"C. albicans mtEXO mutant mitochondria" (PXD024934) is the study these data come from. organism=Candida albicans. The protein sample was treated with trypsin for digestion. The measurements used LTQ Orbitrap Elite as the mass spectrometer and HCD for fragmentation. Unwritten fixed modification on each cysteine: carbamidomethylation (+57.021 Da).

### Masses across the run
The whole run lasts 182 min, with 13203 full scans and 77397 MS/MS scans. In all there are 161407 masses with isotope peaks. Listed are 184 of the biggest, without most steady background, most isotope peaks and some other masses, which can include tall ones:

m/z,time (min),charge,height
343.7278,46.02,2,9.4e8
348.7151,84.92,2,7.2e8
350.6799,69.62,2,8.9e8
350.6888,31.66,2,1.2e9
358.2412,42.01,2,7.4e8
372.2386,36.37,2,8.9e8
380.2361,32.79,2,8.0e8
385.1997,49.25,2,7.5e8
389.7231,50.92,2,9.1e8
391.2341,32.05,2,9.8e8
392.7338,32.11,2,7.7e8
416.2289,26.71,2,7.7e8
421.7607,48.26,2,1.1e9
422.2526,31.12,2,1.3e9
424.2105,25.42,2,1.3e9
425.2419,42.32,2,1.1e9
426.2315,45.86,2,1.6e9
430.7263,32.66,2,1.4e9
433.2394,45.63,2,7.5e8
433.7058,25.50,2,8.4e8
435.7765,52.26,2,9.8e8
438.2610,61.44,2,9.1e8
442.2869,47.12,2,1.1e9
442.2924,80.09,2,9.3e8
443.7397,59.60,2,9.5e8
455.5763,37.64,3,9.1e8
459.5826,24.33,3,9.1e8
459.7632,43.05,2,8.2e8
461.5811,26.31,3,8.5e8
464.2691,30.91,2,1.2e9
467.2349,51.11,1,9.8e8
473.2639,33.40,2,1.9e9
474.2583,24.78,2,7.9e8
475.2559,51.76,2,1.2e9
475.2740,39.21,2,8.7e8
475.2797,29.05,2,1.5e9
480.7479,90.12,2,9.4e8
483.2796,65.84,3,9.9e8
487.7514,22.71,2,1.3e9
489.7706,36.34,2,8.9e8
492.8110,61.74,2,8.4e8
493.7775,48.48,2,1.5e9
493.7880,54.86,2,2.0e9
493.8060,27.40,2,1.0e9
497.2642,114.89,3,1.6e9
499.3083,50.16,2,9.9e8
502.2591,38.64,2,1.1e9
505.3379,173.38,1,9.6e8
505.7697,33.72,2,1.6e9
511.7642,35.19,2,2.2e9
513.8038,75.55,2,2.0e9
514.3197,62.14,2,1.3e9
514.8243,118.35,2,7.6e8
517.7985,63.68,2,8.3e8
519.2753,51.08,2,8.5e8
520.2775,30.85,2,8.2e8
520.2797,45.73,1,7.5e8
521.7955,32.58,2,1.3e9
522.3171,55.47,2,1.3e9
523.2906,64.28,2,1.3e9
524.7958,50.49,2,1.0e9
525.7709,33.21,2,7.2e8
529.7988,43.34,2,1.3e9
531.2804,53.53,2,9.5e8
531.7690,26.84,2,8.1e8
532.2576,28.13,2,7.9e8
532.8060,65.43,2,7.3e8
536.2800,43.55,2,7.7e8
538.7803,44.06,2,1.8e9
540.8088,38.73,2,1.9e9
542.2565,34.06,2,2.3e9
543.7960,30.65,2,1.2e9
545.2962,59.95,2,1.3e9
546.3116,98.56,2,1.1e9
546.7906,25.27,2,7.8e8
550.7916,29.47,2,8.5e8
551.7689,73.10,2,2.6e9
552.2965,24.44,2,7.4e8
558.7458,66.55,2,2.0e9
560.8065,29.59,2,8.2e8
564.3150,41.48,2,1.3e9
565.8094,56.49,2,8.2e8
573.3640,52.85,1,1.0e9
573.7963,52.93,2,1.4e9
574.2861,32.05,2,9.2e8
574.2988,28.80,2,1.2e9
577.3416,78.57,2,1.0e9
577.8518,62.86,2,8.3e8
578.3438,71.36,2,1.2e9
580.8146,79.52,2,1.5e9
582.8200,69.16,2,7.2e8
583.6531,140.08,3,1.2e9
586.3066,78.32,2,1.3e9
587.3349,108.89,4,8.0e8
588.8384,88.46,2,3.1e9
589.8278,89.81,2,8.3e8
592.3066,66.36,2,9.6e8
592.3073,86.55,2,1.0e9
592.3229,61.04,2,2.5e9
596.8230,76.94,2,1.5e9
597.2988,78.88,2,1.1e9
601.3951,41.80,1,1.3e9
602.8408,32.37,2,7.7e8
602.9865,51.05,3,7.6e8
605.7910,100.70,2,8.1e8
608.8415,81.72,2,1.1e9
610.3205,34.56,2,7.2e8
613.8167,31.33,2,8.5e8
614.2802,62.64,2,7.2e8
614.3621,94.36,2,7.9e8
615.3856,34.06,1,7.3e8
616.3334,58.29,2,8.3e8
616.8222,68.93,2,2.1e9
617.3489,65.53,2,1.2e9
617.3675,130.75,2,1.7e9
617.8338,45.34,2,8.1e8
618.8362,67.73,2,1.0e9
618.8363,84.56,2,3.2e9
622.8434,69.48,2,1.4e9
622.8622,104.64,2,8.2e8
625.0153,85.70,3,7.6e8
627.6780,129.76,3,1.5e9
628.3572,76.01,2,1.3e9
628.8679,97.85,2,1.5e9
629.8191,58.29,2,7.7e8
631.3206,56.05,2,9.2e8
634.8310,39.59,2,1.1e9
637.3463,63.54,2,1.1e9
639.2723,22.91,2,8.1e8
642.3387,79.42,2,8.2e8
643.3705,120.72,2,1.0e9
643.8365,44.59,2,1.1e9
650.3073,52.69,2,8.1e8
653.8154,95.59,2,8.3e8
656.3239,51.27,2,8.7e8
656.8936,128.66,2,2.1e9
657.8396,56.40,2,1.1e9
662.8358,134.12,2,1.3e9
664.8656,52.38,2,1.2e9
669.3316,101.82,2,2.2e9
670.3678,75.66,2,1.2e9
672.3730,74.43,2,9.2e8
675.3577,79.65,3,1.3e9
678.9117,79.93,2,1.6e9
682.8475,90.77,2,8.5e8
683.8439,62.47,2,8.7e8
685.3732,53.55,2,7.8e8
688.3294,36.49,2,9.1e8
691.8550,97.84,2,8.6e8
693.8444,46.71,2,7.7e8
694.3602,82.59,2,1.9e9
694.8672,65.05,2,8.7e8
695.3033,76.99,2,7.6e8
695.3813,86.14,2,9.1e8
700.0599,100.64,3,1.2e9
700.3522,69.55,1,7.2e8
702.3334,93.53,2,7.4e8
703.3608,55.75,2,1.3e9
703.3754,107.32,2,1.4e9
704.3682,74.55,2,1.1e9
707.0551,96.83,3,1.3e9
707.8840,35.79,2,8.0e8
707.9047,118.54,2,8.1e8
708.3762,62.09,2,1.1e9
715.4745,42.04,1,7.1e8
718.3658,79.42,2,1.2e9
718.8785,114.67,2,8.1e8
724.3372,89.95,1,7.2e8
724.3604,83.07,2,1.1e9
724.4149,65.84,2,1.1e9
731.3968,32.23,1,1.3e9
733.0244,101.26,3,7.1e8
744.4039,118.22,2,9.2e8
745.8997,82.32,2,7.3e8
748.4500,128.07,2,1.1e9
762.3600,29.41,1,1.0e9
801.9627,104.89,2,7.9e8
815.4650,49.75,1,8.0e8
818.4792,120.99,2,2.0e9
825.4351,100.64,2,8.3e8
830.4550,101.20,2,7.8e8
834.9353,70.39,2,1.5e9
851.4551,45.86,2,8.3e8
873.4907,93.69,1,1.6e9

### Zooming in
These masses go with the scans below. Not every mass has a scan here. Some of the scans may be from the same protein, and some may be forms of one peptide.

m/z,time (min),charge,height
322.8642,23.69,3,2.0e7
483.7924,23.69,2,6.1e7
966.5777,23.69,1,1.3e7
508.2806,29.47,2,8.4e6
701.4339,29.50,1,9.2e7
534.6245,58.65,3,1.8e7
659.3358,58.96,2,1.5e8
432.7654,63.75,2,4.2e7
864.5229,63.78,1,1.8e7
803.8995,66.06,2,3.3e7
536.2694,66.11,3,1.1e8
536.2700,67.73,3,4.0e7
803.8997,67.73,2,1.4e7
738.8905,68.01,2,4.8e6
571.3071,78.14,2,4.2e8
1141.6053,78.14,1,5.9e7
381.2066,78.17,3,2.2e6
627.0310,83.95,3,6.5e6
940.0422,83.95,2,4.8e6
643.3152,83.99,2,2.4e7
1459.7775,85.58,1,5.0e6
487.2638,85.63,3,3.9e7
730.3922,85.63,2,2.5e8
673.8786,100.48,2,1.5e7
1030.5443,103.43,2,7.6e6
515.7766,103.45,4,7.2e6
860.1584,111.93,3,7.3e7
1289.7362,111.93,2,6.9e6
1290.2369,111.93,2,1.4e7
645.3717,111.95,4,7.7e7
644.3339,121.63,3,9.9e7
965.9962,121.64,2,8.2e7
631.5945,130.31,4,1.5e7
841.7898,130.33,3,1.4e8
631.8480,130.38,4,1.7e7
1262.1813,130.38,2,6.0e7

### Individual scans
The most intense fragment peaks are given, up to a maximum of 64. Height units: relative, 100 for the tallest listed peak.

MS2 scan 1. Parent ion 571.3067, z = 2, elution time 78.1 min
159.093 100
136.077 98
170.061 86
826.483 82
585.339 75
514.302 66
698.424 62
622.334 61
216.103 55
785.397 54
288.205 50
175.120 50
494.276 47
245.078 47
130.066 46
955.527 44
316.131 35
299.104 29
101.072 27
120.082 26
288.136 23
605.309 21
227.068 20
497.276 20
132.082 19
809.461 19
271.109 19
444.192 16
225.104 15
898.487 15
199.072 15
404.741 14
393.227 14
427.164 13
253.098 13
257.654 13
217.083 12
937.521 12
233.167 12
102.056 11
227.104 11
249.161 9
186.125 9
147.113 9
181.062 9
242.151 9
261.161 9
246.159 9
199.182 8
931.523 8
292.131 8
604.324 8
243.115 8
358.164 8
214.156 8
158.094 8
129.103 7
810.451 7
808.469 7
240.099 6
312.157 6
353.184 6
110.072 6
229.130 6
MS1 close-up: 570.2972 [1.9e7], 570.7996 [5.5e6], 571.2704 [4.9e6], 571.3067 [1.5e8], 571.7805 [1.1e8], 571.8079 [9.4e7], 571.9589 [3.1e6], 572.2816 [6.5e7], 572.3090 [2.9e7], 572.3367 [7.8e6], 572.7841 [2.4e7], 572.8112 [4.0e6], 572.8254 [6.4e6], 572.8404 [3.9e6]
Explained peaks:
101.072 Q immonium
102.056 E immonium
158.094 y1-NH3+
159.093 W immonium
175.120 y1+
214.156 int QL-CO
227.104 int PE
242.151 int QL
257.654 y4++
288.136 a2+
288.205 y2+
316.131 b2+
404.741 y7-H2O++
427.164 b3-NH3+
444.192 b3+
497.276 y4-NH3+
514.302 y4+
585.339 y5+
698.424 y6+
808.469 y7-H2O+
809.461 y7-NH3+
826.483 y7+
937.521 y8-H2O+
955.527 y8+
First choice: WEQLAPELR
How sure: almost certain, 99%
Other contenders: none

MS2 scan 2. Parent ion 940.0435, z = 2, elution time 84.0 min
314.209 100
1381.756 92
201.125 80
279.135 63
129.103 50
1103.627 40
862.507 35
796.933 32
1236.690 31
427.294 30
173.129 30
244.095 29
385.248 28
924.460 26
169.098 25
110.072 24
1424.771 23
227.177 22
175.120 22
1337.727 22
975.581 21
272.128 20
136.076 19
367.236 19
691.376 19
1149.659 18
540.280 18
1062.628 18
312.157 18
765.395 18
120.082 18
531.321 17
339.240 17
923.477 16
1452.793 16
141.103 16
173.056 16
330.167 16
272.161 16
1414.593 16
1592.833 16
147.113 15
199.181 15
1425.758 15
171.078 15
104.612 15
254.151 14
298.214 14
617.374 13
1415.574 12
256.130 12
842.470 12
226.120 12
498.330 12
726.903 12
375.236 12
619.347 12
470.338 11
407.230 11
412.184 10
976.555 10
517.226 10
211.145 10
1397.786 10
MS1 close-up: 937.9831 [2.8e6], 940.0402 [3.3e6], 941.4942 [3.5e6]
Explained peaks:
136.076 Y immonium
173.129 a2+
201.125 b2+
244.095 int AGD
279.135 y2+
298.214 int LLA
314.209 b3+
339.240 int PIK
407.230 y3+
412.184 int PAAGD
427.294 b4+
470.338 a5+
498.330 b5+
540.280 int PAAGDK
617.374 y5+
691.376 y13++
726.903 y14++
1381.756 y13+
1452.793 y14+
First choice: SLLLAPAAGDKPQPIKPY
How sure: highly likely, 90%
Other contenders: none

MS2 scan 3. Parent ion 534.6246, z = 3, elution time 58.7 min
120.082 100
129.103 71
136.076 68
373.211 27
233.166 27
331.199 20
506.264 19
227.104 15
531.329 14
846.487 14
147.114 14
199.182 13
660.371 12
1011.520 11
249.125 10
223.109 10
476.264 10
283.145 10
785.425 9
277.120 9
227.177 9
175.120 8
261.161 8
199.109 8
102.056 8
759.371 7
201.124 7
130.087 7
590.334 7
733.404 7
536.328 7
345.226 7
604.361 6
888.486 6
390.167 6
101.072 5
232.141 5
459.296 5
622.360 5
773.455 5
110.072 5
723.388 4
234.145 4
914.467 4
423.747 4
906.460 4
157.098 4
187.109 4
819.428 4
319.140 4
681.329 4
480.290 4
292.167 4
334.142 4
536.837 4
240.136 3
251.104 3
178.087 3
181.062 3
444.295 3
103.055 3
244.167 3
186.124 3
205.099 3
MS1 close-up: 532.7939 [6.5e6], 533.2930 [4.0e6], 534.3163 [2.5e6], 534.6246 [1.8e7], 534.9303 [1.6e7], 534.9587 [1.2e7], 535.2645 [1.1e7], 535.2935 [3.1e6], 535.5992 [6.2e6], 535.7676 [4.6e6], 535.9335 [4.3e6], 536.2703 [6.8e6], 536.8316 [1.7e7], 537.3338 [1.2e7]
Explained peaks:
102.056 E immonium
129.103 a2+
157.098 b2+
175.120 y1+
199.109 b4-NH3++
232.141 y2+
345.226 y3+
444.295 y4+
531.329 y5+
660.371 y6+
723.388 y13++
773.455 y7+
888.486 y8+
First choice: GVKEDGKDIESVIGR
How sure: almost certain, 99%
Other contenders: none
Probable second peptide in the scan: LFESDPEYYKPSK [z=3] - y1+ 147.114, y2+ 234.145, b2+ 261.161, y3+ 331.199, y4+ 459.296, y5+ 622.360, y6+ 785.425, y7+ 914.467, y8+ 1011.520

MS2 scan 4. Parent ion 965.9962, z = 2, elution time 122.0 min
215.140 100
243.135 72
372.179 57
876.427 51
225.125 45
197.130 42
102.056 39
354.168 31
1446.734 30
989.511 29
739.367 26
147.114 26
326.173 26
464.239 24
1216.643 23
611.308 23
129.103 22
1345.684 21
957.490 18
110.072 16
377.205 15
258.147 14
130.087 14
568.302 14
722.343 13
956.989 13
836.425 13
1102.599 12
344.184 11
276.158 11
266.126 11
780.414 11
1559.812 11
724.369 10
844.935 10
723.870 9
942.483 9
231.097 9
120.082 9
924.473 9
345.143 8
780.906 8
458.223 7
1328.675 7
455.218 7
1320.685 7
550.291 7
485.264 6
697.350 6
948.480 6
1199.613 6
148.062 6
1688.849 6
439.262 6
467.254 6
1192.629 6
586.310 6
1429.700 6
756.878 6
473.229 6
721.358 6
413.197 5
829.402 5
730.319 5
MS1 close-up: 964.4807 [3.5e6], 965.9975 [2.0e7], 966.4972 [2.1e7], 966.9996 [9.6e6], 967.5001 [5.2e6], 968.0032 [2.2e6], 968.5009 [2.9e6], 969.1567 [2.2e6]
Explained peaks:
102.056 a1+
110.072 H immonium
120.082 F immonium
129.103 y1-H2O+
130.087 y1-NH3+
147.114 y1+
215.140 a2+
225.125 b2-H2O+
231.097 int TE
243.135 b2+
258.147 y2-H2O+
266.126 int HQ
276.158 y2+
344.184 a3+
345.143 int TEN
354.168 b3-H2O+
372.179 b3+
377.205 y3+
413.197 int HQF
464.239 y4+
467.254 b4-H2O+
473.229 int ELTE
485.264 b4+
568.302 b5-H2O+
586.310 b5+
611.308 y5+
697.350 b6-H2O+
721.358 y6-H2O+
722.343 y6-NH3+
723.870 y12++
724.369 y12++ 13C
739.367 y6+
780.414 y13++
829.402 b7+
836.425 y14-NH3++
844.935 y14++
876.427 y7+
924.473 b8-H2O+
942.483 b8+
956.989 prec-H2O++
957.490 prec-NH3++
989.511 y8+
1102.599 y9+
1192.629 b10+
1199.613 y10-NH3+
1216.643 y10+
1320.685 b11+
1345.684 y11+
1429.700 y12-NH3+
1446.734 y12+
1559.812 y13+
1688.849 y14+
First choice: ELELTENLLHQFSTEK
How sure: about even, 50%
Other contenders: EIELTENLLHQFSTEK (about even, 50%)

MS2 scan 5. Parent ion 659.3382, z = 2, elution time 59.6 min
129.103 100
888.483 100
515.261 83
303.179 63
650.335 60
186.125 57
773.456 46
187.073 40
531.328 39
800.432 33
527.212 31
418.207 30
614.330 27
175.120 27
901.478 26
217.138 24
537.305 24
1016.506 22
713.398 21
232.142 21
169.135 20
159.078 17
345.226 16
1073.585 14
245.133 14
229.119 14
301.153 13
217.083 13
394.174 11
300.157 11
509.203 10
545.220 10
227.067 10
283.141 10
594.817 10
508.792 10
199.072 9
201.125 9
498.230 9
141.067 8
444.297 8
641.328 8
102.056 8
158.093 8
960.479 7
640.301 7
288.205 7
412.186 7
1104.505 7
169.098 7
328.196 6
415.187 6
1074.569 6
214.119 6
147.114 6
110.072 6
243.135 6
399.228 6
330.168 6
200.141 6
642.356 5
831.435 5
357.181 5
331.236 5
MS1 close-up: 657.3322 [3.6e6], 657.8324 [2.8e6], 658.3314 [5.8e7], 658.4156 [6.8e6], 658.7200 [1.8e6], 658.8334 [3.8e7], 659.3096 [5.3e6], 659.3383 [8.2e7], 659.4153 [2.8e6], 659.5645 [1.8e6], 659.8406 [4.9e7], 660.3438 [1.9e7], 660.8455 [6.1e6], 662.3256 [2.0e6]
Relative to scan 3, this peptide measures about 284.19 Da lighter. Recurring here: scan 3's y1+, y2+, y3+, y4+, y5+, y7+ and y8+.
Explained peaks:
102.056 a1+
158.093 y1-NH3+
175.120 y1+
217.083 a2+
227.067 b2-H2O+
232.142 y2+
301.153 int DGK
328.196 y3-NH3+
330.168 int IES
345.226 y3+
412.186 b4-H2O+
444.297 y4+
508.792 y9++
527.212 b5-H2O+
531.328 y5+
537.305 y10++
545.220 b5+
594.817 y11++
640.301 b6-H2O+
642.356 y6-H2O+
650.335 prec-H2O++
773.456 y7+
888.483 y8+
First choice: EDGKDIESVIGR
How sure: almost certain, 99%
Other contenders: none

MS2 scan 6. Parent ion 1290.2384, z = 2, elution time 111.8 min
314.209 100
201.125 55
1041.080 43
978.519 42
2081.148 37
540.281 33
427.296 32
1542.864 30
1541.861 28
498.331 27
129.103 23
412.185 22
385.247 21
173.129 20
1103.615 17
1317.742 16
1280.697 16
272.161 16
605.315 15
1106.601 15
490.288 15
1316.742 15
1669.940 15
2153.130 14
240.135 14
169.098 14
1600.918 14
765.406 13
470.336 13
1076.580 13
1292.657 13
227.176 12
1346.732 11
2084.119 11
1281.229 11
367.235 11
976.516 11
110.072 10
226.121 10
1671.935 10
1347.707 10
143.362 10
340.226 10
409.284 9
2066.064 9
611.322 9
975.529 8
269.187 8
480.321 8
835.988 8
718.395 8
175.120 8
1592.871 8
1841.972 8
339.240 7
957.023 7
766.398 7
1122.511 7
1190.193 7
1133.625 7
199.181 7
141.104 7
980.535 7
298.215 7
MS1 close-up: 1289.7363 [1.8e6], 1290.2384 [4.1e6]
Explained peaks:
129.103 y1-H2O+
141.104 int AP-CO
169.098 int AP
173.129 a2+
199.181 int LL-CO
201.125 b2+
226.121 int PQ
227.176 int LL
240.135 int APA
298.215 int LLA
314.209 b3+
339.240 int PIK
409.284 b4-H2O+
412.185 int PAAGD
427.296 b4+
470.336 a5+
480.321 b5-H2O+
490.288 y4+
498.331 b5+
540.281 int PAAGDK
605.315 y5+
718.395 y6+
957.023 y17++
978.519 y8+
1041.080 y19++
1076.580 y20++
1106.601 y9+
1280.697 prec-H2O++
1281.229 prec-NH3++
1316.742 y11+
1317.742 y11+ 13C
1541.861 y13+
1542.864 y13+ 13C
1600.918 b16+
1669.940 y14+
1841.972 y16+
2081.148 y19+
First choice: SLLLAPAAGDKPQPIKPYIDELTK picked at isotope +1
How sure: almost certain, 99%
Other contenders: none

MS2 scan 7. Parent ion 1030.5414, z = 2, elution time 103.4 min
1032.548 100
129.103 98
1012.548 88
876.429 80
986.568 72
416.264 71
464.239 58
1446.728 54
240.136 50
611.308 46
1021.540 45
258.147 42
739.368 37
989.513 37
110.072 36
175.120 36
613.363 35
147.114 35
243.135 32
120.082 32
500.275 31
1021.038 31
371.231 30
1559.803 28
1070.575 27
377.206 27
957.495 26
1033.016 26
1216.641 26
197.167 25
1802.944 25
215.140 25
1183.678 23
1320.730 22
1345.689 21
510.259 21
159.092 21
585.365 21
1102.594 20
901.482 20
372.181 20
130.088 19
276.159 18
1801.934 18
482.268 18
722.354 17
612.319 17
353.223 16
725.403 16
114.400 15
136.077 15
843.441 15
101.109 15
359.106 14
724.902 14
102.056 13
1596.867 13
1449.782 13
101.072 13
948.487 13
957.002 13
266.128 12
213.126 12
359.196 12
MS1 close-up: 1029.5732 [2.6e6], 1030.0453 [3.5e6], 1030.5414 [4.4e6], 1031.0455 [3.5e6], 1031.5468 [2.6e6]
Explained peaks:
101.072 Q immonium
101.109 a1+
102.056 E immonium
110.072 H immonium
120.082 F immonium
129.103 y1-H2O+
130.088 y1-NH3+
147.114 y1+
215.140 int LT
240.136 b2-H2O+
243.135 int EL
258.147 b2+
266.128 int HQ
276.159 y2+
353.223 b3-H2O+
359.196 y3-H2O+
371.231 b3+
372.181 int ELE
377.206 y3+
464.239 y4+
482.268 b4-H2O+
500.275 b4+
585.365 a5+
611.308 y5+
613.363 b5+
722.354 y6-NH3+
724.902 b12++
725.403 b12++ 13C
739.368 y6+
843.441 b7+
876.429 y7+
901.482 y15++
948.487 b16-NH3++
957.002 b16++
957.495 b8+
989.513 y8+
1021.038 prec-H2O++
1021.540 prec-NH3++
1070.575 b9+
1102.594 y9+
1183.678 b10+
1216.641 y10+
1320.730 b11+
1345.689 y11+
1446.728 y12+
1559.803 y13+
1801.934 y15+
1802.944 y15+ 13C
First choice: KELELTENLLHQFSTEK picked at isotope +1
How sure: almost certain, 99%
Other contenders: none

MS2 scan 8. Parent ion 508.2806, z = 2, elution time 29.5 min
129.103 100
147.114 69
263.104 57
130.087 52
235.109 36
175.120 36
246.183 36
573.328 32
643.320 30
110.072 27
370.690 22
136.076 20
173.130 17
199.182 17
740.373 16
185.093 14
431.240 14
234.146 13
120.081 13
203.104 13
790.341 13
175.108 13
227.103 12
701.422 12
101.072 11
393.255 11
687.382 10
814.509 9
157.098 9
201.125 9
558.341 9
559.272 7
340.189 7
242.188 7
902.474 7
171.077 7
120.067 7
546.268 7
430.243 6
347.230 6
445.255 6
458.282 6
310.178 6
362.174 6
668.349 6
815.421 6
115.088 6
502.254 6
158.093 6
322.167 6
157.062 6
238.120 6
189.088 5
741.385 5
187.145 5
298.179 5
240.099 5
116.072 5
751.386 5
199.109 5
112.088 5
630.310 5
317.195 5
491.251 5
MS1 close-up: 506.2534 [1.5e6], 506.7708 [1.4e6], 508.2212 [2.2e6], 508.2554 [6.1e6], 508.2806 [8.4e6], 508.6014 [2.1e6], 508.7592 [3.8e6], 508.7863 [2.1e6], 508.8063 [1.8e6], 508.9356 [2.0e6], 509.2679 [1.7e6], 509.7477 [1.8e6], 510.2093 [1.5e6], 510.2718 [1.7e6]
Explained peaks:
101.072 Q immonium
112.088 R-NH3 immonium
158.093 y1-NH3+
173.130 a2+
175.120 y1+
201.125 b2+
317.195 y3+
445.255 y4+
558.341 y5+
687.382 y6+
902.474 y8+
First choice: LSQEIQAAR
How sure: highly likely, 90%
Other contenders: none

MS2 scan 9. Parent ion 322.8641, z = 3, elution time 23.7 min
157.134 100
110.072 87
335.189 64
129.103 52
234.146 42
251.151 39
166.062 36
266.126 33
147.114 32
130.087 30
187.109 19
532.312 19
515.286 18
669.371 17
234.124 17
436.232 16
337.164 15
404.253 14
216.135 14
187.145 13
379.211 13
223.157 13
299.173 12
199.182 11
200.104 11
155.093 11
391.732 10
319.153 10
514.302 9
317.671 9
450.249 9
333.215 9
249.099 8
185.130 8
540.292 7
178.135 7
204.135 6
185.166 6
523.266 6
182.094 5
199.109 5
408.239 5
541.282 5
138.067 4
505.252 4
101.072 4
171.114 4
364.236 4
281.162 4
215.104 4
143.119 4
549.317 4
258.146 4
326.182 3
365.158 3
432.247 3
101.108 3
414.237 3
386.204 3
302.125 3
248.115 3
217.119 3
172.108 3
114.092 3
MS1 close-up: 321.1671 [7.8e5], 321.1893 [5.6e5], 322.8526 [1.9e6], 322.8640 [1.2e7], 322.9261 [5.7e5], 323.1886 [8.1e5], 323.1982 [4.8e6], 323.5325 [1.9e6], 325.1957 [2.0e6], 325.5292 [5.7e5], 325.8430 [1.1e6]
Explained peaks:
101.072 Q immonium
101.108 K immonium
110.072 H immonium
129.103 y1-H2O+
130.087 y1-NH3+
143.119 int AV-CO
147.114 y1+
157.134 a2+
171.114 int AV
172.108 int QA-CO
185.130 b2+
187.109 int VS
200.104 int QA
216.135 y2-H2O+
217.119 y2-NH3+
223.157 int IH-CO
234.146 y2+
251.151 int IH
258.146 y5-NH3++
266.126 int HQ
299.173 int QAV
326.182 y6-H2O++
333.215 y3+
335.189 y6++
337.164 int HQA
364.236 int IIH
379.211 int IHQ
386.204 int QAVS
391.732 y7++
404.253 y4+
436.232 int HQAV
450.249 int IHQA
514.302 y5-H2O+
515.286 y5-NH3+
532.312 y5+
669.371 y6+
First choice: AIIHQAVSK
How sure: almost certain, 99%
Other contenders: none

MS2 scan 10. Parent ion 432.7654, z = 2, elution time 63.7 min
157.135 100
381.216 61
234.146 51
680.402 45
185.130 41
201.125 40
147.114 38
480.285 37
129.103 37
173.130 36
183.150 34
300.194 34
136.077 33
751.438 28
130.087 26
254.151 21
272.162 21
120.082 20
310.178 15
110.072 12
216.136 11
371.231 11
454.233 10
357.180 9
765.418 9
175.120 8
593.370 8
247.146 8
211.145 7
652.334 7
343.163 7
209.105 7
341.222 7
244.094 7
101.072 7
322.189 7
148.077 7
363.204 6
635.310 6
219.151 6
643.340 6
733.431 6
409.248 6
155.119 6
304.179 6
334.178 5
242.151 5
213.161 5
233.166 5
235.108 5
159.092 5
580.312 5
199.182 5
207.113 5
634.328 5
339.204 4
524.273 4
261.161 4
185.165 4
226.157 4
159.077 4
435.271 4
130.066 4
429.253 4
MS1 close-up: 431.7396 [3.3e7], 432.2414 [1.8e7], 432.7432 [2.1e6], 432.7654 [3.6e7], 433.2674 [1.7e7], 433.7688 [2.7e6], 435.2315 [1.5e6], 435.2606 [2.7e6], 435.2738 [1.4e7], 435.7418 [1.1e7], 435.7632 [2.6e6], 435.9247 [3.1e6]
Explained peaks:
120.082 F immonium
129.103 y1-H2O+
130.087 y1-NH3+
147.114 y1+
157.135 a2+
159.077 int AS
173.130 int SI-CO
185.130 b2+
185.165 int IV-CO
201.125 int SI
207.113 int FS-CO
213.161 int IV
216.136 y2-H2O+
219.151 int VF-CO
234.146 y2+
235.108 int FS
247.146 int VF
254.151 b3-H2O+
272.162 b3+
300.194 int SIV
334.178 int VFS
363.204 y3-H2O+
371.231 int ASIV
381.216 y3+
480.285 y4+
593.370 y5+
680.402 y6+
733.431 y7-H2O+
751.438 y7+
First choice: LASIVFSK
How sure: almost certain, 99%
Other contenders: none

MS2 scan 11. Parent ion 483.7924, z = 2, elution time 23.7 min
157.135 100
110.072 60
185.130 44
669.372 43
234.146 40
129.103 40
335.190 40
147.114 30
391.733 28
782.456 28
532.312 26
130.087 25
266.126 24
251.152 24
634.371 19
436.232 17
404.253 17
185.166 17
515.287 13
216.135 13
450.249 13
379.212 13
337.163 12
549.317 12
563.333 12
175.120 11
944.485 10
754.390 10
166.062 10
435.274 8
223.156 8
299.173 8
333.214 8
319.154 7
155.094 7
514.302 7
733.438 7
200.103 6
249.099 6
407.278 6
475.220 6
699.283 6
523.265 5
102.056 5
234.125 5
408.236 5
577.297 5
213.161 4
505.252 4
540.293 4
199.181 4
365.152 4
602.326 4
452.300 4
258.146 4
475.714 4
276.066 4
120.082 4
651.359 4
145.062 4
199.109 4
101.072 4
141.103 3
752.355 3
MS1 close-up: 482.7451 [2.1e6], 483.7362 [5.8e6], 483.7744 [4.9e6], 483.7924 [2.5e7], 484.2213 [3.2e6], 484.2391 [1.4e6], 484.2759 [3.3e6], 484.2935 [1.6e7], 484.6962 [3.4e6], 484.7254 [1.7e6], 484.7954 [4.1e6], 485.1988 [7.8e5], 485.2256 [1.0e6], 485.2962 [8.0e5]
Same neutral mass as scan 9, at another charge and at about the same time. Recurring here: that scan's y1+, y2+, y3+, y4+, y5+, y6+, y6++ and y7++.
Explained peaks:
101.072 Q immonium
110.072 H immonium
129.103 y1-H2O+
130.087 y1-NH3+
147.114 y1+
157.135 a2+
185.130 b2+
200.103 int QA
216.135 y2-H2O+
223.156 int IH-CO
234.146 y2+
251.152 int IH
258.146 y5-NH3++
266.126 int HQ
299.173 int QAV
333.214 y3+
335.190 y6++
337.163 int HQA
379.212 int IHQ
391.733 y7++
404.253 y4+
407.278 a4+
435.274 b4+
436.232 int HQAV
450.249 int IHQA
514.302 y5-H2O+
515.287 y5-NH3+
532.312 y5+
563.333 b5+
634.371 b6+
651.359 y6-H2O+
669.372 y6+
733.438 b7+
782.456 y7+
First choice: AIIHQAVSK
How sure: almost certain, 99%
Other contenders: none

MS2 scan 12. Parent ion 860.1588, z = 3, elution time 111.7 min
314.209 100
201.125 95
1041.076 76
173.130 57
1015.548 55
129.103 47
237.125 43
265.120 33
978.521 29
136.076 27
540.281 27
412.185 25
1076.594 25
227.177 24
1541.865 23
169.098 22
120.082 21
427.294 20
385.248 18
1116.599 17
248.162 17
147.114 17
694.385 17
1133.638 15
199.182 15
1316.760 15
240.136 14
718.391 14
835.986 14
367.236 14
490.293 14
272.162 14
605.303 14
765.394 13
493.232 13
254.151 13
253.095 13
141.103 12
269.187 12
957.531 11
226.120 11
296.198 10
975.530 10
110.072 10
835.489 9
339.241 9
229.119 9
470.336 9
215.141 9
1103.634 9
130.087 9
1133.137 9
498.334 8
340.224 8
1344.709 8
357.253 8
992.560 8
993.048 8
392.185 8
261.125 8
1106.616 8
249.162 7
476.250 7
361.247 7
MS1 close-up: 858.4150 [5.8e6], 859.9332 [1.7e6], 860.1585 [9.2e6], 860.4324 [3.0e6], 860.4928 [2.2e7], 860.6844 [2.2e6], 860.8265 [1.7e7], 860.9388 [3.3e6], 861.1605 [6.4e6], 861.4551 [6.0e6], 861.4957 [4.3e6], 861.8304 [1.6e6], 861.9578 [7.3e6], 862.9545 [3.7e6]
Compared with scan 2, this peptide measures about 699.38 Da heavier. The peaks in common include that scan's b2+, b3+, b4+ and b5+. Shifted by that mass, divided by the ion's charge: scan 2's y2+ to 978.521 (y8+ here), y3+ to 1106.616 (y9+ here), y5+ to 1316.760 (y11+ here), y13++ to 1041.076 (y19++ here), y14++ to 1076.594 (y20++ here).
Explained peaks:
129.103 y1-H2O+
130.087 y1-NH3+
136.076 Y immonium
141.103 int AP-CO
147.114 y1+
169.098 int AP
173.130 a2+
199.182 int LL-CO
201.125 b2+
215.141 int LT
226.120 int PQ
227.177 int LL
229.119 int ID
240.136 int APA
248.162 y2+
261.125 int PY
296.198 b3-H2O+
314.209 b3+
339.241 int PIK
361.247 y3+
392.185 int YID
412.185 int PAAGD
427.294 b4+
470.336 a5+
490.293 y4+
498.334 b5+
540.281 int PAAGDK
835.489 y14++
835.986 y14++ 13C
978.521 y8+
1041.076 y19++
1076.594 y20++
1106.616 y9+
1133.137 y21++
1133.638 y21++ 13C
1316.760 y11+
1541.865 y13+
First choice: SLLLAPAAGDKPQPIKPYIDELTK
How sure: almost certain, 99%
Other contenders: none

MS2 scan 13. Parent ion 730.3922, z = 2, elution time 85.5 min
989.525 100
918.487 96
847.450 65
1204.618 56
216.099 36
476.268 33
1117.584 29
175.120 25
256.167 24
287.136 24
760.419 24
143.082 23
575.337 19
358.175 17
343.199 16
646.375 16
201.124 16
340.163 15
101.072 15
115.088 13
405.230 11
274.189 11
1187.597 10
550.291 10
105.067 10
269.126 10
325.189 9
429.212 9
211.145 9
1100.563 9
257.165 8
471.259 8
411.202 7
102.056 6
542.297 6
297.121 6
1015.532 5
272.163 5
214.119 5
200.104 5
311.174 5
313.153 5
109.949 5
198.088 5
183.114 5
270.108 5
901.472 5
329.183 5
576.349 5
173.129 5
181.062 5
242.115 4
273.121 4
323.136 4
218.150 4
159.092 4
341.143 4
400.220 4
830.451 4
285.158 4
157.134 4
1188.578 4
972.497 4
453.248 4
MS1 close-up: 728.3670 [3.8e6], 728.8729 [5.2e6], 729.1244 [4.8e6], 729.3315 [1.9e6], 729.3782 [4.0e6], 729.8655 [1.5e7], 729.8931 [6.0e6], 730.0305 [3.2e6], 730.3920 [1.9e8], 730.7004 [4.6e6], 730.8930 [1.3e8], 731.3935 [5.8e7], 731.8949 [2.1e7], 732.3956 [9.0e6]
Explained peaks:
101.072 Q immonium
115.088 a2+
143.082 b2+
173.129 int IS-CO
175.120 y1+
183.114 int IS-H2O
198.088 int SQ-H2O
200.104 int QA
201.124 int IS
216.099 int SQ
256.167 b3+
257.165 y2-NH3+
269.126 int SQA-H2O
272.163 int AIS
273.121 int ASN
274.189 y2+
285.158 int NAV
287.136 int SQA
311.174 int ISQ-H2O
325.189 b4-H2O+
329.183 int ISQ
343.199 b4+
358.175 int SQAA
400.220 int AISQ
405.230 y3+
453.248 b5-H2O+
471.259 b5+
476.268 y4+
542.297 b6+
550.291 y11-H2O++
575.337 y5+
646.375 y6+
760.419 y7+
847.450 y8+
918.487 y9+
972.497 y10-NH3+
989.525 y10+
1100.563 y11-NH3+
1117.584 y11+
1187.597 y12-NH3+
1204.618 y12+
First choice: AAISQAASNAVAMVR
How sure: almost certain, 99%
Other contenders: none

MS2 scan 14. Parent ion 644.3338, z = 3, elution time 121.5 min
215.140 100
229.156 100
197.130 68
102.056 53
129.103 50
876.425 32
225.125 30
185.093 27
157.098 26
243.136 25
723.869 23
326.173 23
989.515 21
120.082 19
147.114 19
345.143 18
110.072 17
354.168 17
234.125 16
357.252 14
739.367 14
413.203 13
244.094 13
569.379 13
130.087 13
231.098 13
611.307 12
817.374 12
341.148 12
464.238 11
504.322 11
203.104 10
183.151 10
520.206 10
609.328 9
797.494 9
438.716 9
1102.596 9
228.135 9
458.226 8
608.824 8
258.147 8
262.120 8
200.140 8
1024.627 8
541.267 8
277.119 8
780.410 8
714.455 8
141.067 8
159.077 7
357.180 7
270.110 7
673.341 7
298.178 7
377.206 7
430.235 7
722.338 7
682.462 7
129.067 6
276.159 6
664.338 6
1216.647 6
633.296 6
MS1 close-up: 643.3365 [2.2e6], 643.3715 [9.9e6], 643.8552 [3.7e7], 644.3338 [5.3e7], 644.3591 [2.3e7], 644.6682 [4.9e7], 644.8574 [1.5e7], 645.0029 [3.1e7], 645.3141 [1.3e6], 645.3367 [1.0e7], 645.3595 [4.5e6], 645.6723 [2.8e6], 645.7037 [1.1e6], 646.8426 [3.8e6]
Explained peaks:
102.056 a1+
110.072 H immonium
120.082 F immonium
129.103 y1-H2O+
130.087 y1-NH3+
147.114 y1+
200.140 int NL-CO
203.104 int TE-CO
215.140 a2+
225.125 b2-H2O+
228.135 int NL
231.098 int TE
243.136 b2+
244.094 int EN
258.147 y2-H2O+
276.159 y2+
345.143 int TEN
354.168 b3-H2O+
357.180 int ENL
377.206 y3+
438.716 y7++
458.226 int LTEN
464.238 y4+
608.824 y10++
609.328 y10++ 13C
611.307 y5+
664.338 y11-H2O++
673.341 y11++
722.338 y6-NH3+
723.869 y12++
739.367 y6+
780.410 y13++
876.425 y7+
989.515 y8+
1102.596 y9+
1216.647 y10+
First choice: ELELTENLLHQFSTEK
How sure: about even, 50%
Other contenders: EIELTENLLHQFSTEK (about even, 50%)
Probable second peptide in the scan: NFNLDIPVVVR [z=2] - b2+ 262.120, y5+ 569.379, y6+ 682.462, y7+ 797.494, y9+ 1024.627

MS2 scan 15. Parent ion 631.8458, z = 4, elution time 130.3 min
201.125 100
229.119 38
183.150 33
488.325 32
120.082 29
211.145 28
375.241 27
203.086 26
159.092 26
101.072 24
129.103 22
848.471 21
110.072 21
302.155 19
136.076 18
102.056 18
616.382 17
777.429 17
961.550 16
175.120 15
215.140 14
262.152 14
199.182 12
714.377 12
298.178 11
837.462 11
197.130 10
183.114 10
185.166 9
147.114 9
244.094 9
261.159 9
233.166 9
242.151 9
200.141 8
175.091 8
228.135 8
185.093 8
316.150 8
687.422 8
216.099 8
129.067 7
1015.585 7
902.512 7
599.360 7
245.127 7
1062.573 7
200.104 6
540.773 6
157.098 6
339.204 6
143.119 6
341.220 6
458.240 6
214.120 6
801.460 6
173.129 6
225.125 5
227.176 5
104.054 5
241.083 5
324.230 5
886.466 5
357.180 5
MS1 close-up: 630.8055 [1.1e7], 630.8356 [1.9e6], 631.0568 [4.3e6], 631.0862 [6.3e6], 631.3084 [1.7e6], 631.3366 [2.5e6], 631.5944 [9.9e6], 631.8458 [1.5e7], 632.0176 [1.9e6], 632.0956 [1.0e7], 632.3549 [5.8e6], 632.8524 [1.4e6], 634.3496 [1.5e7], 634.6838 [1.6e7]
Explained peaks:
101.072 Q immonium
102.056 E immonium
110.072 H immonium
175.120 y1+
201.125 a2+
229.119 b2+
245.127 y2-NH3+
262.152 y2+
298.178 int LSP
316.150 b3+
324.230 int PLI
375.241 y3+
488.325 y4+
599.360 y5-NH3+
616.382 y5+
687.422 y6+
801.460 y7+
902.512 y8+
1015.585 y9+
First choice: DLSPLITNESTHSILTNAQLLSR picked at isotope +1
How sure: almost certain, 98%
Other contenders: none

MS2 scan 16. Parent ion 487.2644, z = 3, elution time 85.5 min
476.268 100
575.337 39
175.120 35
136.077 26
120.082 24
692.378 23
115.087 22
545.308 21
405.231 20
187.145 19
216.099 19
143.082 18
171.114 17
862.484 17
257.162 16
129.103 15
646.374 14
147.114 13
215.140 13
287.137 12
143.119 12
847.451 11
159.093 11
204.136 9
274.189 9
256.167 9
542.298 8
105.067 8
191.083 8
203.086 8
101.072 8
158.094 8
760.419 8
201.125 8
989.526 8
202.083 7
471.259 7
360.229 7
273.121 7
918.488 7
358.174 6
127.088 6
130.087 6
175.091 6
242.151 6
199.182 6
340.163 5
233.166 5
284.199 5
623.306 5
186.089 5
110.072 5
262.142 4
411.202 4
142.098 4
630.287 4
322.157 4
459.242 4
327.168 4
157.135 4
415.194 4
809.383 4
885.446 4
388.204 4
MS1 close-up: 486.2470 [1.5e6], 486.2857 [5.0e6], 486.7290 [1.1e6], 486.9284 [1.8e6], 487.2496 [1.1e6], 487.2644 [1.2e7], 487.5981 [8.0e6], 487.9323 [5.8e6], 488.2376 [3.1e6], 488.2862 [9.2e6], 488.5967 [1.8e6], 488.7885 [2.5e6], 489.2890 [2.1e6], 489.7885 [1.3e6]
Same neutral mass as scan 13, at another charge and at about the same time. Shared peaks include that scan's y3+, y4+, y5+, y6+, y7+, y8+, y9+ and y10+.
Explained peaks:
101.072 Q immonium
115.087 a2+
143.082 b2+
143.119 int AV-CO
158.094 y1-NH3+
171.114 int AV
175.091 int AM-CO
175.120 y1+
186.089 int NA
201.125 int IS
202.083 int SN
203.086 int AM
216.099 int SQ
242.151 int AVA
256.167 b3+
257.162 y2-NH3+
273.121 int ASN
274.189 y2+
287.137 int SQA
358.174 int SQAA
388.204 y3-NH3+
405.231 y3+
459.242 y4-NH3+
471.259 b5+
476.268 y4+
542.298 b6+
575.337 y5+
646.374 y6+
760.419 y7+
847.451 y8+
885.446 b10+
918.488 y9+
989.526 y10+
First choice: AAISQAASNAVAMVR
How sure: almost certain, 99%
Other contenders: none

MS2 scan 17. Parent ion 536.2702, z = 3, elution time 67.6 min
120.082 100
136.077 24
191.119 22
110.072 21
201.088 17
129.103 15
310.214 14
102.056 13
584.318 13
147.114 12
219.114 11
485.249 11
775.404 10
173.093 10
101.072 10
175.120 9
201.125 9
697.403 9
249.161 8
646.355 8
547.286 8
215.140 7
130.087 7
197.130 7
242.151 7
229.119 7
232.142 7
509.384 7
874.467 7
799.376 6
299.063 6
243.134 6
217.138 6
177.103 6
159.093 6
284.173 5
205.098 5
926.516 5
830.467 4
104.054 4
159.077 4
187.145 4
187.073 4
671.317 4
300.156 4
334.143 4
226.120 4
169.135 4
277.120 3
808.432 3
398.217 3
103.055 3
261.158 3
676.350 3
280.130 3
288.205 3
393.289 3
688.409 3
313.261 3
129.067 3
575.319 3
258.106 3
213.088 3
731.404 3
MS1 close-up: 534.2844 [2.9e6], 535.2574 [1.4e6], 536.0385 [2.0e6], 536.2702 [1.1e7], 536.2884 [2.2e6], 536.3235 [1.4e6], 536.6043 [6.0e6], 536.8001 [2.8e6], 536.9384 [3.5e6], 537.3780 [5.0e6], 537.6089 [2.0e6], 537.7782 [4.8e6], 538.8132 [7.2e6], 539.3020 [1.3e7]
Explained peaks:
101.072 Q immonium
102.056 E immonium
110.072 H immonium
120.082 F immonium
129.103 y1-H2O+
130.087 y1-NH3+
147.114 y1+
159.077 int EG-CO
173.093 int AE-CO
177.103 int GF-CO
187.073 int EG
191.119 a2+
201.088 int AE
205.098 int GF
219.114 b2+
242.151 int QI
277.120 int FE
284.173 y2+
334.143 int EGF
398.217 y3+
485.249 y4+
584.318 y5+
697.403 y6+
808.432 y7-NH3+
926.516 y8+
First choice: FAEGFETQIVSNHK
How sure: almost certain, 99%
Other contenders: none

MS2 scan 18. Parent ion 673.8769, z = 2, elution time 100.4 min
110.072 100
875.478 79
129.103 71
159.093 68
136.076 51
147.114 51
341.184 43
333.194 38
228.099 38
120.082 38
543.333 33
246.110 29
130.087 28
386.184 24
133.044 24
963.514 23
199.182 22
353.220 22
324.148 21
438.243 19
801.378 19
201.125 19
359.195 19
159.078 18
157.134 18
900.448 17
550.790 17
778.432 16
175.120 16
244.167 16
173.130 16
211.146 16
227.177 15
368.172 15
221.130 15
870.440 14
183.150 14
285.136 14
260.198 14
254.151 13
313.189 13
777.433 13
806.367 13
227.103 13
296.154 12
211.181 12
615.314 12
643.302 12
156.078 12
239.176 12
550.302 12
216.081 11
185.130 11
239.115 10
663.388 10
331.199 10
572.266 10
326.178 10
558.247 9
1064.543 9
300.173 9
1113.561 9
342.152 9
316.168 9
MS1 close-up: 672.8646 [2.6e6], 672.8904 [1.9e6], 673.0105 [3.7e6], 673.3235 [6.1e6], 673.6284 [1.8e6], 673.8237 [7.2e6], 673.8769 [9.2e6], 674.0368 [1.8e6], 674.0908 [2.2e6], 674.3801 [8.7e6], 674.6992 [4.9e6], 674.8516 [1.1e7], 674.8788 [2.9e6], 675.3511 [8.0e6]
Explained peaks:
110.072 H immonium
156.078 y1+
159.078 b2+
228.099 b3-H2O+
246.110 b3+
331.199 a4+
359.195 b4+
438.243 y9++
550.302 int PPNAGL
778.432 y8+
875.478 y9+
First choice: SASLLPPNAGLLGH
How sure: almost certain, 98%
Other contenders: none

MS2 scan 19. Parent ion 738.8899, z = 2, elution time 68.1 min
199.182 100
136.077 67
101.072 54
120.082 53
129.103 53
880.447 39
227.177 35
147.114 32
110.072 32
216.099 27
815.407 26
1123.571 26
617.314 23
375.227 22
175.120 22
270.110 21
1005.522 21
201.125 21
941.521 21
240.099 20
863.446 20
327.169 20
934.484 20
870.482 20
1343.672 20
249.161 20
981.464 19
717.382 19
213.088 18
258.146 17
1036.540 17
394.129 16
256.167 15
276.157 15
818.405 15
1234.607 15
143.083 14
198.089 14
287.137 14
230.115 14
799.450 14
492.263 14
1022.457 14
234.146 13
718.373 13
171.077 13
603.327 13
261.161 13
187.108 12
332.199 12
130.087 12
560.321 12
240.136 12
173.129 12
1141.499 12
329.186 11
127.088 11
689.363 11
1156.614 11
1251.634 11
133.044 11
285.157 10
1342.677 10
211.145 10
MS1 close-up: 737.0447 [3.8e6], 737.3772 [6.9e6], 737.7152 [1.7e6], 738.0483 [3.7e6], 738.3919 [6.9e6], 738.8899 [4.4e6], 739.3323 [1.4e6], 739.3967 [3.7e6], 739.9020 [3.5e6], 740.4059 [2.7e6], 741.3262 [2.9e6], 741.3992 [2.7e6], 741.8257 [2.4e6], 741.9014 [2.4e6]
Explained peaks:
101.072 Q immonium
143.083 b2+
175.120 y1+
256.167 b3+
492.263 y4+
799.450 y8-CH4SO+
863.446 y8+
870.482 y9-CH4SO+
934.484 y9+
941.521 y10-CH4SO+
1005.522 y10+
1156.614 y12-CH4SO+
First choice: AAISQAASNAVAM(ox)VR picked at isotope +1
How sure: highly likely, 90%
Other contenders: none

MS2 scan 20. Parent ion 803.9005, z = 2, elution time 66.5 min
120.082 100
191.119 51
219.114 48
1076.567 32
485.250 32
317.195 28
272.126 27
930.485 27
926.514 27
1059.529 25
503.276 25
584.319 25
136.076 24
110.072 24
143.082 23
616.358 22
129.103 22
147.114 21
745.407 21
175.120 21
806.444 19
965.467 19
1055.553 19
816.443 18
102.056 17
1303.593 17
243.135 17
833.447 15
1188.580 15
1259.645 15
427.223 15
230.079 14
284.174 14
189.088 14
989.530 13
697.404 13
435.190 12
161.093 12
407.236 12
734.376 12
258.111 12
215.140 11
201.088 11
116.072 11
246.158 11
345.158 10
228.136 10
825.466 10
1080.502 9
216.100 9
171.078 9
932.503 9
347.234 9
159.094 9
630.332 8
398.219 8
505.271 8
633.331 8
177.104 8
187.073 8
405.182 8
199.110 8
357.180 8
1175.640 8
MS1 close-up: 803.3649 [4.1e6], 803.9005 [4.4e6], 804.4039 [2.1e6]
Same neutral mass as scan 17, in a different charge state. Recurring here: scan 17's b2+, y1+, y2+, y3+, y4+, y5+, y6+ and y8+.
Explained peaks:
102.056 E immonium
110.072 H immonium
120.082 F immonium
129.103 y1-H2O+
147.114 y1+
191.119 a2+
219.114 b2+
258.111 int AEG
284.174 y2+
398.219 y3+
405.182 b4+
435.190 int GFET
485.250 y4+
584.319 y5+
630.332 y11++
697.404 y6+
825.466 y7+
926.514 y8+
1055.553 y9+
1259.645 y11+
First choice: FAEGFETQIVSNHK
How sure: almost certain, 99%
Other contenders: none

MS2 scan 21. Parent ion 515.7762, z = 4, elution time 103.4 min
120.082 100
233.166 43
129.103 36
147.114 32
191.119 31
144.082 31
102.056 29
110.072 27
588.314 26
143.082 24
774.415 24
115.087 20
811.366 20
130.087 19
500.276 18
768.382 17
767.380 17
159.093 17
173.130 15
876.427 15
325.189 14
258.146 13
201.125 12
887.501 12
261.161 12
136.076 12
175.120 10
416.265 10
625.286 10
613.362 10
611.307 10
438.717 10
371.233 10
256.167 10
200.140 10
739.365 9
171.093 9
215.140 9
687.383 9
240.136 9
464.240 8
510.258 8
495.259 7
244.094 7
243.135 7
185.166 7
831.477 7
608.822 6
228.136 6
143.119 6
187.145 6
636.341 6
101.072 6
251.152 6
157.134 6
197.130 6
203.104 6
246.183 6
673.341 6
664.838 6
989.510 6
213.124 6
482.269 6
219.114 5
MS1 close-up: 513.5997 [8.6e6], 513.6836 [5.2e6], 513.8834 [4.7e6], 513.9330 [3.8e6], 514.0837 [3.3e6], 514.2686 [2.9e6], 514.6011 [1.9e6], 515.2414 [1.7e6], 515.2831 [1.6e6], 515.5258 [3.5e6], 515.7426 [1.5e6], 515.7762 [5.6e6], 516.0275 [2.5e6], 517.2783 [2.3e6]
Explained peaks:
101.072 Q immonium
102.056 E immonium
110.072 H immonium
120.082 F immonium
129.103 y1-H2O+
130.087 y1-NH3+
147.114 y1+
240.136 b2-H2O+
258.146 b2+
371.233 b3+
438.717 y7++
464.240 y4+
482.269 b4-H2O+
495.259 y8++
500.276 b4+
608.822 y10++
611.307 y5+
613.362 b5+
664.838 y11-NH3++
673.341 y11++
739.365 y6+
876.427 y7+
989.510 y8+
First choice: KELELTENLLHQFSTEK picked at isotope +1
How sure: almost certain, 99%
Other contenders: none

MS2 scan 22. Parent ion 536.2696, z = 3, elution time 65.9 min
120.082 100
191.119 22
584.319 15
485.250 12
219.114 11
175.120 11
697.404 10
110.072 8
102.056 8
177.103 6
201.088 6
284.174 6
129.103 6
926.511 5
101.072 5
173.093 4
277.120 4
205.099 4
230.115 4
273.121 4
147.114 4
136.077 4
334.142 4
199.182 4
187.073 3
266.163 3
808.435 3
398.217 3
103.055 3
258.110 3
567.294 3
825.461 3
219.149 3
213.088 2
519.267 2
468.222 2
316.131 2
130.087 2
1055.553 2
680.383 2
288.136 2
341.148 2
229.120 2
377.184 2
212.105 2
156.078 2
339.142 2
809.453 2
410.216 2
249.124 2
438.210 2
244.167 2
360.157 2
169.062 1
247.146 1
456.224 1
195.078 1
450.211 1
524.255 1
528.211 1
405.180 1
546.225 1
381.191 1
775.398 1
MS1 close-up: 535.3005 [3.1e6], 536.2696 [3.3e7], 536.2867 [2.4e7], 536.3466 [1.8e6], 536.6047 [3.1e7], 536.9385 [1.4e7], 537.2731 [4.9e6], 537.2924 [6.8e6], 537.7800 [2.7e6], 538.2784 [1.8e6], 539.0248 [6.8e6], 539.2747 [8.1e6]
Same neutral mass as scan 20, at another charge. Shared peaks include that scan's y2+, y3+, y4+, y5+, y6+, y7+, y8+ and y9+.
Explained peaks:
101.072 Q immonium
102.056 E immonium
110.072 H immonium
120.082 F immonium
129.103 y1-H2O+
130.087 y1-NH3+
147.114 y1+
169.062 int EG-H2O
173.093 int AE-CO
177.103 int GF-CO
187.073 int EG
191.119 a2+
201.088 int AE
205.099 int GF
212.105 int TQ-H2O
219.114 b2+
230.115 int TQ
249.124 int FE-CO
258.110 int AEG
266.163 y2-H2O+
277.120 int FE
284.174 y2+
316.131 int EGF-H2O
334.142 int EGF
339.142 int SNH
377.184 a4+
381.191 y3-NH3+
398.217 y3+
405.180 b4+
438.210 int VSNH
468.222 y4-NH3+
485.250 y4+
567.294 y5-NH3+
584.319 y5+
680.383 y6-NH3+
697.404 y6+
808.435 y7-NH3+
825.461 y7+
926.511 y8+
1055.553 y9+
First choice: FAEGFETQIVSNHK
How sure: almost certain, 99%
Other contenders: none

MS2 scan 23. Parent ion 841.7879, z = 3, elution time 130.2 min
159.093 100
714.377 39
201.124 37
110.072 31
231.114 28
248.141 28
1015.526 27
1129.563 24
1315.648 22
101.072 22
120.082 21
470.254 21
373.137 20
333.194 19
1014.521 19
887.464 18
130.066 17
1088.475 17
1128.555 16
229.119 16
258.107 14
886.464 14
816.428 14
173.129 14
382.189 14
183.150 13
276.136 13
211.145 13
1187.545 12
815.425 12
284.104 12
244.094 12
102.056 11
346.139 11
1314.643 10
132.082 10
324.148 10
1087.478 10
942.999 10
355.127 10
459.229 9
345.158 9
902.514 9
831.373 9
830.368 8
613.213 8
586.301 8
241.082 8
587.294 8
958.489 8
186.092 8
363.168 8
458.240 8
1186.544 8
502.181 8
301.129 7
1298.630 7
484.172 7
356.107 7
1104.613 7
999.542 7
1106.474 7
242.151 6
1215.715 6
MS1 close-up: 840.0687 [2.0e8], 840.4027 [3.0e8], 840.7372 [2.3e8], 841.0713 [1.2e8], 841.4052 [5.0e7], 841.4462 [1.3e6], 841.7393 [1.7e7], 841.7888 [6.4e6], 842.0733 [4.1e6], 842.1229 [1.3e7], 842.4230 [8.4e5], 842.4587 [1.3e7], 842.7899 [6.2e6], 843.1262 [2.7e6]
Explained peaks:
101.072 Q immonium
102.056 E immonium
110.072 H immonium
201.124 a2+
229.119 b2+
902.514 y8+
942.999 y17++
999.542 y18++
1104.613 y20++
1215.715 y11+
First choice: DLSPLITNESTHSILTNAQLLSR
How sure: highly likely, 90%
Other contenders: none

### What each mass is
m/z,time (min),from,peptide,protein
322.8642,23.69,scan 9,AIIHQAVSK,MIC60
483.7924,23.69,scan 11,AIIHQAVSK,MIC60
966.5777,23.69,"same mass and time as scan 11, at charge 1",AIIHQAVSK,MIC60
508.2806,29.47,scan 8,LSQEIQAAR,MIC60
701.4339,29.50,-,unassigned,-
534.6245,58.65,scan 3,GVKEDGKDIESVIGR,MIC60
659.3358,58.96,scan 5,EDGKDIESVIGR,MIC60
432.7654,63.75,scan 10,LASIVFSK,MIC60
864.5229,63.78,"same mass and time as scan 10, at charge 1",LASIVFSK,MIC60
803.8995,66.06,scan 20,FAEGFETQIVSNHK,MIC60
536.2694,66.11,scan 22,FAEGFETQIVSNHK,MIC60
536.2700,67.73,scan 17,FAEGFETQIVSNHK,MIC60
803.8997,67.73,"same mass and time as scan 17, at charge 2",FAEGFETQIVSNHK,MIC60
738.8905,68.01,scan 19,AAISQAASNAVAM(ox)VR picked at isotope +1,MIC60
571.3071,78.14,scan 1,WEQLAPELR,MIC60
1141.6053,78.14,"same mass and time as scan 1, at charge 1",WEQLAPELR,MIC60
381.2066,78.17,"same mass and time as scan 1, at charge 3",WEQLAPELR,MIC60
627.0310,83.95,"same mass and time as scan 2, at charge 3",SLLLAPAAGDKPQPIKPY,MIC60
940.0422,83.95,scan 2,SLLLAPAAGDKPQPIKPY,MIC60
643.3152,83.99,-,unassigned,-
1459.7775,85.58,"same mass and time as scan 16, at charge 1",AAISQAASNAVAMVR,MIC60
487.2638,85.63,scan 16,AAISQAASNAVAMVR,MIC60
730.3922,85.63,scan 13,AAISQAASNAVAMVR,MIC60
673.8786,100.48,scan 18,SASLLPPNAGLLGH,MIC60
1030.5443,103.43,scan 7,KELELTENLLHQFSTEK picked at isotope +1,MIC60
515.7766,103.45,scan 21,KELELTENLLHQFSTEK picked at isotope +1,MIC60
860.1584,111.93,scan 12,SLLLAPAAGDKPQPIKPYIDELTK,MIC60
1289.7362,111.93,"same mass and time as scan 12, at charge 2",SLLLAPAAGDKPQPIKPYIDELTK,MIC60
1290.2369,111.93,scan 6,SLLLAPAAGDKPQPIKPYIDELTK picked at isotope +1,MIC60
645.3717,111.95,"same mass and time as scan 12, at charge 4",SLLLAPAAGDKPQPIKPYIDELTK,MIC60
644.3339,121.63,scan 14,ELELTENLLHQFSTEK (I or L uncertain),MIC60
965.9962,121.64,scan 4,ELELTENLLHQFSTEK (I or L uncertain),MIC60
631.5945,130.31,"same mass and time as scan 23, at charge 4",DLSPLITNESTHSILTNAQLLSR,MIC60
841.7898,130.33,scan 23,DLSPLITNESTHSILTNAQLLSR,MIC60
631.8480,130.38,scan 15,DLSPLITNESTHSILTNAQLLSR picked at isotope +1,MIC60
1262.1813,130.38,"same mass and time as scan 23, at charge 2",DLSPLITNESTHSILTNAQLLSR,MIC60

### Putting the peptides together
- Scans 1, 2, 3, 4, 5, 6, 7, 8, 9, 10, 11, 12, 13, 14, 15, 16, 17, 18, 19, 20, 21, 22 and 23: 14 peptides of MICOS complex subunit MIC60 (MIC60, Q5A044). These scans cover residues 286-302, 313-336, 375-388, 390-398, 401-424, 438-491 and 498-512 of its 567 residues.